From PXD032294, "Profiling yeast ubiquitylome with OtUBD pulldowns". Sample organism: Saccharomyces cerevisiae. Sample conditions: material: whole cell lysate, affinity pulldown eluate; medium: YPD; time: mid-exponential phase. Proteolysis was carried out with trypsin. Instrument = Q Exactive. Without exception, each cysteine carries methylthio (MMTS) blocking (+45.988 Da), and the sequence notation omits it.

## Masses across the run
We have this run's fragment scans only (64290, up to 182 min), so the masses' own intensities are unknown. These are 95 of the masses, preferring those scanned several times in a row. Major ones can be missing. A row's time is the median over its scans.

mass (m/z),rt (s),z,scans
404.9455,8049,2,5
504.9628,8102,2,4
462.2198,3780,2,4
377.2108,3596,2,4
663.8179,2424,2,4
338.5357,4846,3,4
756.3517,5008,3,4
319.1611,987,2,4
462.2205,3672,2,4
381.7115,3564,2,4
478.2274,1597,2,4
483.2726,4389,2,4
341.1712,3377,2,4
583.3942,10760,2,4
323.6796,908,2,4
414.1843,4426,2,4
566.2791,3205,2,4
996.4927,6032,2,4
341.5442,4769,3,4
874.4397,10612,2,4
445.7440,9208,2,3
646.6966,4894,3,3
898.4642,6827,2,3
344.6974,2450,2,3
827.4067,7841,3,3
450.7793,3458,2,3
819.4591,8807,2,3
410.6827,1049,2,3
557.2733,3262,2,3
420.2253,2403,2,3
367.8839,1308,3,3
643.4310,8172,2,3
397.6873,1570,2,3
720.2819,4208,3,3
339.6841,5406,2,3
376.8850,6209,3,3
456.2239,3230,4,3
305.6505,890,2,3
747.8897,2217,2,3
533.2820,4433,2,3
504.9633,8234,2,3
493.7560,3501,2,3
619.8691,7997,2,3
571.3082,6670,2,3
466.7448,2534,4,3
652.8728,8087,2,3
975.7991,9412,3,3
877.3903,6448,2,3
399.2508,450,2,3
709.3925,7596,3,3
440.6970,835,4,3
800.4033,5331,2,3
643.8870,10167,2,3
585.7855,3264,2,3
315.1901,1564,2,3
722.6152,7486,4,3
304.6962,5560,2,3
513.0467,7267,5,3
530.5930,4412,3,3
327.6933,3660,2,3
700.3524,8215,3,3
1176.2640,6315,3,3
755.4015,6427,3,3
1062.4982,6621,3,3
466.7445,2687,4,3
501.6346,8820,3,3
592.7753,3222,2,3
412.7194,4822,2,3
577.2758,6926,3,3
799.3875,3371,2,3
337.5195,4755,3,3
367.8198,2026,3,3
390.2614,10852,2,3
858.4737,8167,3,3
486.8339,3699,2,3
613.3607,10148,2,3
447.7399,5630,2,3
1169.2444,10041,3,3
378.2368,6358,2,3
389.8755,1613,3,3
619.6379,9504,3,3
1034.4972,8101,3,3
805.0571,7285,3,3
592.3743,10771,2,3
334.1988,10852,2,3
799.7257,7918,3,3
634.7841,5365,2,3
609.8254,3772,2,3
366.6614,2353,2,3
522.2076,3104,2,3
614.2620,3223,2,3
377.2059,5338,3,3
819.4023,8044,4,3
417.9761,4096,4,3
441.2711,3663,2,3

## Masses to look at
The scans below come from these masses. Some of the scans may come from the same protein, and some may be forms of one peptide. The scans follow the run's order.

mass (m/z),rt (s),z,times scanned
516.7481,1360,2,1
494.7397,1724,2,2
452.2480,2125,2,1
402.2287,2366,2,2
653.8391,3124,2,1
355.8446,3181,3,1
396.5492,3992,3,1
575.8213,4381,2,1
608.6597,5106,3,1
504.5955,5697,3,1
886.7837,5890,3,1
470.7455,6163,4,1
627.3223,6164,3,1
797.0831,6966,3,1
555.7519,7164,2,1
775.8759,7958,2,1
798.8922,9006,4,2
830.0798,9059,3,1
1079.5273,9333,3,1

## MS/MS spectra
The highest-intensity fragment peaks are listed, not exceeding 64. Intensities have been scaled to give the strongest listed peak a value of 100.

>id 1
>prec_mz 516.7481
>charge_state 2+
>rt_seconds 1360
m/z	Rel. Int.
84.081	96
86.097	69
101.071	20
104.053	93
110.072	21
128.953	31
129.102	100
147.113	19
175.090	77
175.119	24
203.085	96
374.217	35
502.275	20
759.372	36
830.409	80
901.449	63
What it could be:
1. MAAEQQAQR [99%]
From: Probable lipase MIL1 (MIL1, P43564)
Annotated peaks:
101.071,Q immonium
104.053,M immonium
175.090,a2
175.119,y1
203.085,b2
374.217,y3
502.275,y4
759.372,y6
830.409,y7
901.449,y8

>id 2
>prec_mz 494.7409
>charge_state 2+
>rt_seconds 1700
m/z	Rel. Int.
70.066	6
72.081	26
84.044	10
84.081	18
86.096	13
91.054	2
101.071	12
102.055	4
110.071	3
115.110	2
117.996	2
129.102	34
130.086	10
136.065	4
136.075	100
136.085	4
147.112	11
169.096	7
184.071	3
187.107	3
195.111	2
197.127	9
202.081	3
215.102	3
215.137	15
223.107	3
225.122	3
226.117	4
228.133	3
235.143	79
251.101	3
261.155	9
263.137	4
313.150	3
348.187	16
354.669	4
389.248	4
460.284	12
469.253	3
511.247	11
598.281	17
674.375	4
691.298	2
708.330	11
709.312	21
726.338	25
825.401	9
What it could be:
1. YVQSYSNK [99%]
From: Alpha-1,2-mannosyltransferase MNN2 (MNN2, P38069)
Annotated peaks:
72.081,V immonium
84.044,Q-NH3 immonium
84.081,K-NH3 immonium
101.071,Q immonium
129.102,y1-H2O
130.086,y1-NH3
136.075,Y immonium
147.112,y1
184.071,internal SN-H2O
202.081,internal SN
223.107,internal SY-CO
228.133,internal VQ
235.143,a2
251.101,internal SY
261.155,y2
263.137,b2
348.187,y3
354.669,y6-H2O 2+
511.247,y4
598.281,y5
708.330,y6-H2O
709.312,y6-NH3
726.338,y6
825.401,y7

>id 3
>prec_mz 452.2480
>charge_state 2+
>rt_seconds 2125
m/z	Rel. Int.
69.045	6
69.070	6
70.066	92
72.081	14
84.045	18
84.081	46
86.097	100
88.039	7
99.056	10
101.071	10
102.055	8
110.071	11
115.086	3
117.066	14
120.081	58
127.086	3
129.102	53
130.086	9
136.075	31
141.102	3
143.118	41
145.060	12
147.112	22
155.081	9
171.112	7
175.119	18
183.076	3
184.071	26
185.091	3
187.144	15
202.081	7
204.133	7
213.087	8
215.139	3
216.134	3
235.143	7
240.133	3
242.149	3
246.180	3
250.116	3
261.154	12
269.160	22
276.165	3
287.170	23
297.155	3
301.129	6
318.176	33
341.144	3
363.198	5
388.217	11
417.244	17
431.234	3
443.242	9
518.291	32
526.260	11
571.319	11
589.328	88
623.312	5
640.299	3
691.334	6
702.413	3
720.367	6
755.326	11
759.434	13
What it could be:
1. GSGIATVGGGK [99%]
From: Alpha-1,2-mannosyltransferase MNN2 (MNN2, P38069)
Annotated peaks:
72.081,V immonium
84.081,K-NH3 immonium
86.097,L/I immonium
117.066,a2
129.102,y1-H2O
130.086,y1-NH3
143.118,internal GI-CO
145.060,b2
147.112,y1
171.112,internal GI
184.071,b3-H2O
202.081,b3
204.133,y2
242.149,internal GIA
261.154,y3
297.155,b4-H2O
318.176,y4
417.244,y5
443.242,prec-H2O 2+
518.291,y6
571.319,y7-H2O
589.328,y7
702.413,y8
759.434,y9

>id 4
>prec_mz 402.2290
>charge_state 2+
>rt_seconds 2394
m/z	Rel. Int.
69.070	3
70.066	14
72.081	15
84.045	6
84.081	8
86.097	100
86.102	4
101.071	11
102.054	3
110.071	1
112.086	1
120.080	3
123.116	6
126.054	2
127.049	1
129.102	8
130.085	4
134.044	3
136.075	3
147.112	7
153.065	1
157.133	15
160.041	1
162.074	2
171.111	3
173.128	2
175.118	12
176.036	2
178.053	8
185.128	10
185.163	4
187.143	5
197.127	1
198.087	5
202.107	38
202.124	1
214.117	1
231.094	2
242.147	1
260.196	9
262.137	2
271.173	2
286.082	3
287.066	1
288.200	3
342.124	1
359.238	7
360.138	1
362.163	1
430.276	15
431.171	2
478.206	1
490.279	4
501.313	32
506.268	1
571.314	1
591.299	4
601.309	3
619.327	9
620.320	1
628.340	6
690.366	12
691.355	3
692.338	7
What it could be:
1. LAETEIK [98%]
From: Ran GTPase-activating protein 1 (RNA1, P11745)
Annotated peaks:
84.045,E-H2O immonium
84.081,K-NH3 immonium
86.097,L/I immonium
102.054,E immonium
129.102,y1-H2O
130.085,y1-NH3
147.112,y1
157.133,a2
185.128,b2
260.196,y2
360.138,internal ETE
619.327,y5
690.366,y6

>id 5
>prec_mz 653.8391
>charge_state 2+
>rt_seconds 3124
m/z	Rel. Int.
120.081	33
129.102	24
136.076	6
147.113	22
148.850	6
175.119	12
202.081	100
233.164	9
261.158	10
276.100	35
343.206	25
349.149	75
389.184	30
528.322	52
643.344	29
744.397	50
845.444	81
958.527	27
What it could be:
1. SNFLTTN(+0.98)GKPAR [99%]
From: Alpha-1,2-mannosyltransferase MNN2 (MNN2, P38069)
Annotated peaks:
120.081,F immonium
175.119,y1
202.081,b2
233.164,internal FL-CO
261.158,internal FL
343.206,y3
349.149,b3
528.322,y5
643.344,y6
744.397,y7
845.444,y8
958.527,y9

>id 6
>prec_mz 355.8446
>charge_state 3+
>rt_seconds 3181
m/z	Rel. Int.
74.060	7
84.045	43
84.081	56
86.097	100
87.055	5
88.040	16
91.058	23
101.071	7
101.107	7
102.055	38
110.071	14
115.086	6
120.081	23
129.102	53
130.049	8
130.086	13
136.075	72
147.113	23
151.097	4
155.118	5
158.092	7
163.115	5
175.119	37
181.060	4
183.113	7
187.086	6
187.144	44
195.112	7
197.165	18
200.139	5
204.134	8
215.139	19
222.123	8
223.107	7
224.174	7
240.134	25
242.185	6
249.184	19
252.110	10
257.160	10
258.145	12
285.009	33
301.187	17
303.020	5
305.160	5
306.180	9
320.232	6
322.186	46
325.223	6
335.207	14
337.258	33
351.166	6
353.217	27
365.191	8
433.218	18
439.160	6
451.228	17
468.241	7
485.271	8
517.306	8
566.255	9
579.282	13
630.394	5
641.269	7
What it could be:
1. EKIEDEFR [99%]
From: Peroxisomal membrane protein PEX14 (PEX14, P53112)
Annotated peaks:
84.045,E-H2O immonium
84.081,K-NH3 immonium
86.097,L/I immonium
88.040,D immonium
101.107,K immonium
102.055,a1
120.081,F immonium
158.092,y1-NH3
175.119,y1
240.134,b2-H2O
258.145,b2
305.160,y2-NH3
322.186,y2
353.217,b3-H2O
433.218,y3-H2O
451.228,y3
566.255,y4

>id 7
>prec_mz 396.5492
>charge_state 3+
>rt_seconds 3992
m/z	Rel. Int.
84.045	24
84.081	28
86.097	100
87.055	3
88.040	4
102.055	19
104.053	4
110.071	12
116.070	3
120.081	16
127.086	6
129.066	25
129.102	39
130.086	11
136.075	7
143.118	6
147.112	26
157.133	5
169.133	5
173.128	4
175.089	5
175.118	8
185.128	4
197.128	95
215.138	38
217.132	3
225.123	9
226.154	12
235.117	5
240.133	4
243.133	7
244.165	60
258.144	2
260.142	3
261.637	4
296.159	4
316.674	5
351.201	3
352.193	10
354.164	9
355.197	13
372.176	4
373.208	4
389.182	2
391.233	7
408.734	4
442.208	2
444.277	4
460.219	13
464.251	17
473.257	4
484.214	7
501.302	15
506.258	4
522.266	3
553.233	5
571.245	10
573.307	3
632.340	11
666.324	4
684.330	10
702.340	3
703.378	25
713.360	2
What it could be:
1. EIEIAMKEPK [99%]
From: Peroxisomal membrane protein PEX14 (PEX14, P53112)
Annotated peaks:
84.045,E-H2O immonium
84.081,K-NH3 immonium
86.097,L/I immonium
102.055,a1
104.053,M immonium
129.102,y1-H2O
130.086,y1-NH3
147.112,y1
157.133,internal IA-CO
185.128,internal IA
215.138,a2
225.123,b2-H2O
226.154,y2-H2O
240.133,internal KE-H2O
243.133,b2
244.165,y2
258.144,internal KE
260.142,internal MK
316.674,y5 2+
352.193,y6 2+
354.164,b3-H2O
355.197,y3-H2O
372.176,b3
373.208,y3
389.182,internal MKE
408.734,y7 2+
460.219,internal AMKE
464.251,y8-H2O 2+
473.257,y8 2+
501.302,y4
632.340,y5
703.378,y6

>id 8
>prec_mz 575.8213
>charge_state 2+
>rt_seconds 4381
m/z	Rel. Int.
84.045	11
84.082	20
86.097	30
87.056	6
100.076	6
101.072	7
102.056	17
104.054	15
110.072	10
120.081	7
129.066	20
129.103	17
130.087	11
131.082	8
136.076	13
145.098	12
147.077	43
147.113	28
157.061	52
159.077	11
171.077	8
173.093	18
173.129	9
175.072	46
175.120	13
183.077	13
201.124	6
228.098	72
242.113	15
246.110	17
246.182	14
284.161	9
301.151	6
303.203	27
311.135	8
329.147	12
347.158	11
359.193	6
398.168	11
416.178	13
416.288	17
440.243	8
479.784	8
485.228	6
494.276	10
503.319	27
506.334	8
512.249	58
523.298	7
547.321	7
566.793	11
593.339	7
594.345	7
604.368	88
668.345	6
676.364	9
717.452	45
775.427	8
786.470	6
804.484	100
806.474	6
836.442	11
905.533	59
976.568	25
What it could be:
1. SSATSITSLGVK [99%]
From: Inositol phosphorylceramide synthase catalytic subunit AUR1 (AUR1, P36107)
Annotated peaks:
84.082,K-NH3 immonium
86.097,L/I immonium
129.103,y1-H2O
130.087,y1-NH3
131.082,internal SA-CO
145.098,internal AT-CO
147.077,a2
147.113,y1
157.061,b2-H2O
159.077,internal SA
173.093,internal AT
173.129,internal SI-CO
175.072,b2
201.124,internal SI
228.098,b3-H2O
246.110,b3
246.182,y2
303.203,y3
329.147,b4-H2O
347.158,b4
359.193,internal TSLG
416.178,b5-H2O
416.288,y4
479.784,y10-H2O 2+
503.319,y5
523.298,y11-H2O 2+
604.368,y6
717.452,y7
786.470,y8-H2O
804.484,y8
905.533,y9
976.568,y10

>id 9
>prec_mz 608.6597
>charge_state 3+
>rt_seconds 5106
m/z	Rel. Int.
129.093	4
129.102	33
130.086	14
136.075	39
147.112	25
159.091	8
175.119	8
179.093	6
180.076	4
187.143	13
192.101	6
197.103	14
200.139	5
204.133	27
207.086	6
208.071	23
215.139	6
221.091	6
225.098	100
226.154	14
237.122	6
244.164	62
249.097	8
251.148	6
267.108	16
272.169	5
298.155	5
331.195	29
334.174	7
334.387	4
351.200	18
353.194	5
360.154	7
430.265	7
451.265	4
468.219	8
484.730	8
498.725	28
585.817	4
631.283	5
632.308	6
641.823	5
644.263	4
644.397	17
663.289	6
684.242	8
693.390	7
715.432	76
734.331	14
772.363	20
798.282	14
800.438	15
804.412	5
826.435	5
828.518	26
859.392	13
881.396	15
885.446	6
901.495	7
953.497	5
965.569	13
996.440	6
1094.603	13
What it could be:
1. SHKDYVEHIATLVSPK [99%]
From: Alpha-1,2-mannosyltransferase MNN2 (MNN2, P38069)
Annotated peaks:
129.102,y1-H2O
130.086,y1-NH3
136.075,Y immonium
147.112,y1
187.143,internal TL-CO
197.103,a2
207.086,b2-H2O
215.139,internal TL
225.098,b2
226.154,y2-H2O
244.164,y2
249.097,internal EH-H2O
251.148,internal HI
267.108,internal EH
331.195,y3
353.194,b3
430.265,y4
468.219,b4
498.725,b8 2+
631.283,b5
632.308,b11-H2O 2+
644.397,y6
715.432,y7
800.438,y14 2+
828.518,y8
859.392,b7
965.569,y9
996.440,b8

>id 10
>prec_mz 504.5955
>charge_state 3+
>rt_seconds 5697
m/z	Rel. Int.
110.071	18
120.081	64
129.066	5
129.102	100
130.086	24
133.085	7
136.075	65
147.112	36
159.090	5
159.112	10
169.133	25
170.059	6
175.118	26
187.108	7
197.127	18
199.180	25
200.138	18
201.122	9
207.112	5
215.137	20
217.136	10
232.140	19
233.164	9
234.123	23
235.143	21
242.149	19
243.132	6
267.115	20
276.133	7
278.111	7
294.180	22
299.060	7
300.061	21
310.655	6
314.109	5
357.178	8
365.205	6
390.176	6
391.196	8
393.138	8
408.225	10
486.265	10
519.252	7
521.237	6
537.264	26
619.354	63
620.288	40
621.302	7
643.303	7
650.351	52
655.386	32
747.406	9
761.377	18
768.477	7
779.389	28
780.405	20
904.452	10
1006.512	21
What it could be:
1. VKNYDIELENFK [99%]
From: Alpha-1,2-mannosyltransferase MNN2 (MNN2, P38069)
Annotated peaks:
120.081,F immonium
129.102,y1-H2O
130.086,y1-NH3
136.075,Y immonium
147.112,y1
294.180,y2
310.655,b5 2+
357.178,internal LEN
391.196,y3-NH3
393.138,internal NYD
408.225,y3
519.252,y4-H2O
521.237,internal KNYD
537.264,y4
650.351,y5
761.377,y6-H2O
779.389,y6

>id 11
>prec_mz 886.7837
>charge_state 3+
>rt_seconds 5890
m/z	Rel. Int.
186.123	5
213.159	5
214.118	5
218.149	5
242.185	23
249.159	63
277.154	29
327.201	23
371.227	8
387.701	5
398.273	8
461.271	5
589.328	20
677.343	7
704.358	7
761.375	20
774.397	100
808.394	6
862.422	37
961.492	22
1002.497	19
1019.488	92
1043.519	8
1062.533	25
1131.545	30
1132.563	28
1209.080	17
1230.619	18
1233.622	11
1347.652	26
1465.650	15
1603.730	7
What it could be:
1. LKEETEAELKEQVEDIPSEGSVAK [90%]
From: 25S rRNA (adenine(645)-N(1))-methyltransferase (RRP8, P38961)
Annotated peaks:
218.149,y2
242.185,b2
371.227,b3
387.701,y8 2+
461.271,y5
677.343,y7
774.397,y8
1002.497,y10
1043.519,b9
1131.545,y11
1209.080,y22 2+
1230.619,y12

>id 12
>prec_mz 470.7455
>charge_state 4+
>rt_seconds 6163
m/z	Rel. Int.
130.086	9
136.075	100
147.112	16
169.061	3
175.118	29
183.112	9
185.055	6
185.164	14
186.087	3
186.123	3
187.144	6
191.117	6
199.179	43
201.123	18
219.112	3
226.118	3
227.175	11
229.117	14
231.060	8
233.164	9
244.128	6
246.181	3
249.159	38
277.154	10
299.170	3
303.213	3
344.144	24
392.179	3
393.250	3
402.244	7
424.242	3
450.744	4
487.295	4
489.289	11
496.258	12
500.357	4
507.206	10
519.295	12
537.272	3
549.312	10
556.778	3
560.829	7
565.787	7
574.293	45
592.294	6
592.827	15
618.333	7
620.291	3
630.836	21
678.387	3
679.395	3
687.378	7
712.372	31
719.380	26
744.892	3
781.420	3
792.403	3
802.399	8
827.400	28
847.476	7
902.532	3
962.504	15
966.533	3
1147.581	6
What it could be:
1. YLDDLLGQDKTEWKR [99%]
From: Alpha-1,2-mannosyltransferase MNN2 (MNN2, P38069)
Annotated peaks:
136.075,Y immonium
175.118,y1
186.087,internal GQ
199.179,internal LL-CO
201.123,internal LD-CO
227.175,internal LL
229.117,internal LD
231.060,internal DD
244.128,internal DK
249.159,a2
277.154,b2
299.170,internal LGQ
303.213,y2
344.144,internal LDD
392.179,b3
424.242,y6 2+
489.289,y3
507.206,b4
537.272,y8-NH3 2+
574.293,y9 2+
592.294,a5
618.333,y4
620.291,b5
630.836,y10 2+
687.378,y11 2+
719.380,y5
744.892,y12 2+
802.399,y13 2+
847.476,y6
962.504,y7
1147.581,y9

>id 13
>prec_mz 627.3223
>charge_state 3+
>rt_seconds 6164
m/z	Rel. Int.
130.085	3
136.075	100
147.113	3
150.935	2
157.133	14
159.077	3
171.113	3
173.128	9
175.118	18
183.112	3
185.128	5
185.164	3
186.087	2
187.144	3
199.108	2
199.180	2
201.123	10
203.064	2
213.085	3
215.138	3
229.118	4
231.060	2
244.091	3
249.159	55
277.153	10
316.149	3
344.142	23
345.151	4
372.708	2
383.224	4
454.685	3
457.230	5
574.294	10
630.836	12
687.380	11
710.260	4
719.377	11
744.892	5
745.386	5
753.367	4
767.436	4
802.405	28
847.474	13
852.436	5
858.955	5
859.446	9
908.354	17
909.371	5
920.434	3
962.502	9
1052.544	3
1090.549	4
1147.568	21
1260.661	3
The same neutral mass as scan 12, at another charge and at about the same time. Recurring here: that scan's y5, y6, y7, y9 2+, y10 2+, y11 2+, y12 2+ and y13 2+.
What it could be:
1. YLDDLLGQDKTEWKR [99%]
From: Alpha-1,2-mannosyltransferase MNN2 (MNN2, P38069)
Annotated peaks:
136.075,Y immonium
171.113,internal LG
175.118,y1
186.087,internal GQ
201.123,internal LD-CO
203.064,internal DD-CO
229.118,internal LD
231.060,internal DD
244.091,internal QD
249.159,a2
277.153,b2
344.142,internal LDD
457.230,internal LDDL
574.294,y9 2+
630.836,y10 2+
687.380,y11 2+
719.377,y5
744.892,y12 2+
802.405,y13 2+
847.474,y6
962.502,y7
1260.661,y10

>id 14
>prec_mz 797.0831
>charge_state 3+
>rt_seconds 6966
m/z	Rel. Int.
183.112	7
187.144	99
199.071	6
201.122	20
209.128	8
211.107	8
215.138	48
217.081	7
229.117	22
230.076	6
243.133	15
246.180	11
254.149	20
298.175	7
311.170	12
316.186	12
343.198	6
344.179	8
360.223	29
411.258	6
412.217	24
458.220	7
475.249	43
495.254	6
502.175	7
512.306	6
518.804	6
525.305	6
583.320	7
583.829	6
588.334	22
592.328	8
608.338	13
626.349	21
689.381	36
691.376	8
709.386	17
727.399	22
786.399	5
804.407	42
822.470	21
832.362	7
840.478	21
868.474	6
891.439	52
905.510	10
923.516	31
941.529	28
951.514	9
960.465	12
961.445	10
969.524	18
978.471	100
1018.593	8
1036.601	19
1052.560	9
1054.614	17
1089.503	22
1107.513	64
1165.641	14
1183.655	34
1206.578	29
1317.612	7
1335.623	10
What it could be: unidentified

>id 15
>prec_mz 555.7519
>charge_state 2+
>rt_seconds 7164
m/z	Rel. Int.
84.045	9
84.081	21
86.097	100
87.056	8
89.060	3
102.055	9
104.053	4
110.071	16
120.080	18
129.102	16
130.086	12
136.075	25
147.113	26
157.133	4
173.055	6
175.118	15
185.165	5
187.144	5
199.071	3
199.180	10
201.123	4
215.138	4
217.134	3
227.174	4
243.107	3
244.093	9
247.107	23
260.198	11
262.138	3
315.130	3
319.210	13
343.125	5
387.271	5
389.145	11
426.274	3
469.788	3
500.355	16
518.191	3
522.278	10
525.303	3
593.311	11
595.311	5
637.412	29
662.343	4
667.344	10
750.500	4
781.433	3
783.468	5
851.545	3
What it could be:
1. (-17.03)-QYNEACLLK [99%]
From: Alpha-1,2-mannosyltransferase MNN2 (MNN2, P38069)
Annotated peaks:
84.045,a1
84.081,K-NH3 immonium
86.097,L/I immonium
87.056,N immonium
102.055,E immonium
129.102,y1-H2O
130.086,y1-NH3
136.075,Y immonium
147.113,y1
199.180,internal LL-CO
227.174,internal LL
244.093,internal NE
247.107,a2
260.198,y2
315.130,internal NEA
389.145,b3
518.191,b4
522.278,y4
593.311,y5

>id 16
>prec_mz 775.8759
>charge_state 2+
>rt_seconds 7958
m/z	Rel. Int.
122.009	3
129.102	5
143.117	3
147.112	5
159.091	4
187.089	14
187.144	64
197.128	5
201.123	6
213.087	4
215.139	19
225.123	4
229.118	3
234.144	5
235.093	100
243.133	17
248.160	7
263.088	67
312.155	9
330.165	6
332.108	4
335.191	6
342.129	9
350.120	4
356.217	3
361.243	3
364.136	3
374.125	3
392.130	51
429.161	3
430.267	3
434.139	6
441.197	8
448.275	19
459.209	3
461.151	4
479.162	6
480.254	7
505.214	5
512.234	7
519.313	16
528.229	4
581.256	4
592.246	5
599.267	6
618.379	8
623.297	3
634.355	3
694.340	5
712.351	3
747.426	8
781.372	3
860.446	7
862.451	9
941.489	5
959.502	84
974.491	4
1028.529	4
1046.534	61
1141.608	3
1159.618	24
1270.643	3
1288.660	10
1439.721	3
What it could be:
1. CLELSPDEVASLTK [99%]
From: Alpha-1,2-mannosyltransferase MNN2 (MNN2, P38069)
Annotated peaks:
122.009,a1
129.102,y1-H2O
147.112,y1
187.144,internal LT-CO
197.128,internal LT-H2O
201.123,internal LS
213.087,internal PD
215.139,internal LT
225.123,internal LE-H2O
229.118,internal EV
235.093,a2
243.133,internal LE
248.160,y2
263.088,b2
312.155,internal ELS-H2O
330.165,internal ELS
342.129,internal PDE
356.217,internal LEL
361.243,y3
364.136,a3
392.130,b3
429.161,internal SPDE
430.267,y4-H2O
441.197,internal PDEV
448.275,y4
480.254,y9 2+
505.214,b4
512.234,internal PDEVA
519.313,y5
592.246,b5
599.267,internal PDEVAS
618.379,y6
747.426,y7
862.451,y8
941.489,y9-H2O
959.502,y9
1028.529,y10-H2O
1046.534,y10
1141.608,y11-H2O
1159.618,y11
1270.643,y12-H2O
1288.660,y12

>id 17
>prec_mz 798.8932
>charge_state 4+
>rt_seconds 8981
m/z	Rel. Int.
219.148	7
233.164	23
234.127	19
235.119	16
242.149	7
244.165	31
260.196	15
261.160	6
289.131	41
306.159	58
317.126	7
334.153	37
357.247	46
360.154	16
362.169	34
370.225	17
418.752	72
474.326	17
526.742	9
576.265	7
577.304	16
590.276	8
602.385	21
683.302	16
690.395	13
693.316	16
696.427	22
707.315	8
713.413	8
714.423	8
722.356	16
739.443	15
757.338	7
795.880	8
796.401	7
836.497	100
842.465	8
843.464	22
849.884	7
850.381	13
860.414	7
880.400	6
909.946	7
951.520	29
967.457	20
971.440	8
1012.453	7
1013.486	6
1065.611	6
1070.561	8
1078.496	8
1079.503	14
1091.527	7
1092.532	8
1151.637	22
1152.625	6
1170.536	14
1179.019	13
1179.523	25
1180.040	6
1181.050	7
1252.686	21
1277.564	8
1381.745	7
What it could be:
1. WFLSERPPNCHVADLETSLDPHQTLLK [90%]
From: Inositol phosphorylceramide synthase catalytic subunit AUR1 (AUR1, P36107)
Annotated peaks:
233.164,internal FL-CO
235.119,internal PH
260.196,y2
261.160,internal FL
306.159,a2
334.153,b2
370.225,y6 2+
418.752,y7 2+
474.326,y4
577.304,internal PHQTL
602.385,y5
690.395,internal PHQTLL
707.315,b11 2+
739.443,y6
836.497,y7
849.884,b14 2+
850.381,b14 2+ iso1
951.520,y8
1012.453,b17-H2O 2+
1151.637,y10
1252.686,y11

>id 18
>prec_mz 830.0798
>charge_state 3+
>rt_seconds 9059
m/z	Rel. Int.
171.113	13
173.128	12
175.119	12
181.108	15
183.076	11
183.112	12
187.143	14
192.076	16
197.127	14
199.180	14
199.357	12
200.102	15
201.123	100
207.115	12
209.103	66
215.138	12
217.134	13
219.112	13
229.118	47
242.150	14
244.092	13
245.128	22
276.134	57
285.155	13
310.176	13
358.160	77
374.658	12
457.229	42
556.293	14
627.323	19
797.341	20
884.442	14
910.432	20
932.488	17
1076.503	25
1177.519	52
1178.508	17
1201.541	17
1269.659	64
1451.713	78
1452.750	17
What it could be: no confident match

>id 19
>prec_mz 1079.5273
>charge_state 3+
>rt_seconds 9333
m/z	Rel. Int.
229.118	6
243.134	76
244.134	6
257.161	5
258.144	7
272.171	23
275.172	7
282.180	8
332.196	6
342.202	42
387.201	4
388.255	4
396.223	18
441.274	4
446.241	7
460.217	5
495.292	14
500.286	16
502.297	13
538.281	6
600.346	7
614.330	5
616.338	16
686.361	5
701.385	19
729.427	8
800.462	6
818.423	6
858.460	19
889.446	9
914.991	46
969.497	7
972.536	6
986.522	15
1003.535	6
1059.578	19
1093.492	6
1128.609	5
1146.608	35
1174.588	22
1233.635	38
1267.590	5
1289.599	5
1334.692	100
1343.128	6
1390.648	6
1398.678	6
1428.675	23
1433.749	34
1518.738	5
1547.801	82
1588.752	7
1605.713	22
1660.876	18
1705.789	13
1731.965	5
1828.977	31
What it could be:
1. LEVVNMQNTIDKFVSDNDGMQELNNIQK [99%]
From: Peroxisomal membrane protein PEX14 (PEX14, P53112)
Annotated peaks:
243.134,b2
257.161,y2-H2O
258.144,y2-NH3
275.172,y2
342.202,b3
388.255,y3
441.274,b4
502.297,y4
538.281,b5-NH3
616.338,y5
686.361,b6
729.427,y6
858.460,y7
969.497,y8-NH3
986.522,y8
1174.588,y10
1267.590,y22-NH3 2+
1289.599,y11
1605.713,y14

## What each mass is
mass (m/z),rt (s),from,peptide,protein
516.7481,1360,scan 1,MAAEQQAQR,MIL1
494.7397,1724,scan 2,YVQSYSNK,MNN2
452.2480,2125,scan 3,GSGIATVGGGK,MNN2
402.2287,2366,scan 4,LAETEIK,RNA1
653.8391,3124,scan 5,SNFLTTN(+0.98)GKPAR,MNN2
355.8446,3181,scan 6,EKIEDEFR,PEX14
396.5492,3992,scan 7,EIEIAMKEPK,PEX14
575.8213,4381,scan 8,SSATSITSLGVK,AUR1
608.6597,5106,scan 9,SHKDYVEHIATLVSPK,MNN2
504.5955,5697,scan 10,VKNYDIELENFK,MNN2
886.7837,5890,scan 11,LKEETEAELKEQVEDIPSEGSVAK,RRP8
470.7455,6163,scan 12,YLDDLLGQDKTEWKR,MNN2
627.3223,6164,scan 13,YLDDLLGQDKTEWKR,MNN2
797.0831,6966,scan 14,unassigned,-
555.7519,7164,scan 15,(-17.03)-QYNEACLLK,MNN2
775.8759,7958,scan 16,CLELSPDEVASLTK,MNN2
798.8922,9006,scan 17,WFLSERPPNCHVADLETSLDPHQTLLK,AUR1
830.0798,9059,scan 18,unassigned,-
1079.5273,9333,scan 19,LEVVNMQNTIDKFVSDNDGMQELNNIQK,PEX14

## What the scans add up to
- Scans 2, 3, 5, 9, 10, 12, 13, 15 and 16: 8 peptides of Alpha-1,2-mannosyltransferase MNN2 (MNN2, P38069). These scans cover residues 47-54, 104-112, 136-165, 170-180, 515-526, 534-545 and 560-574 of its 597 residues.
- Scans 6, 7 and 19: 3 peptides of Peroxisomal membrane protein PEX14 (PEX14, P53112). These scans cover residues 46-55, 189-196 and 200-227 of its 341 residues.
- Scans 8 and 17: 2 peptides of Inositol phosphorylceramide synthase catalytic subunit AUR1 (AUR1, P36107). These scans cover residues 8-34 and 388-399 of its 401 residues.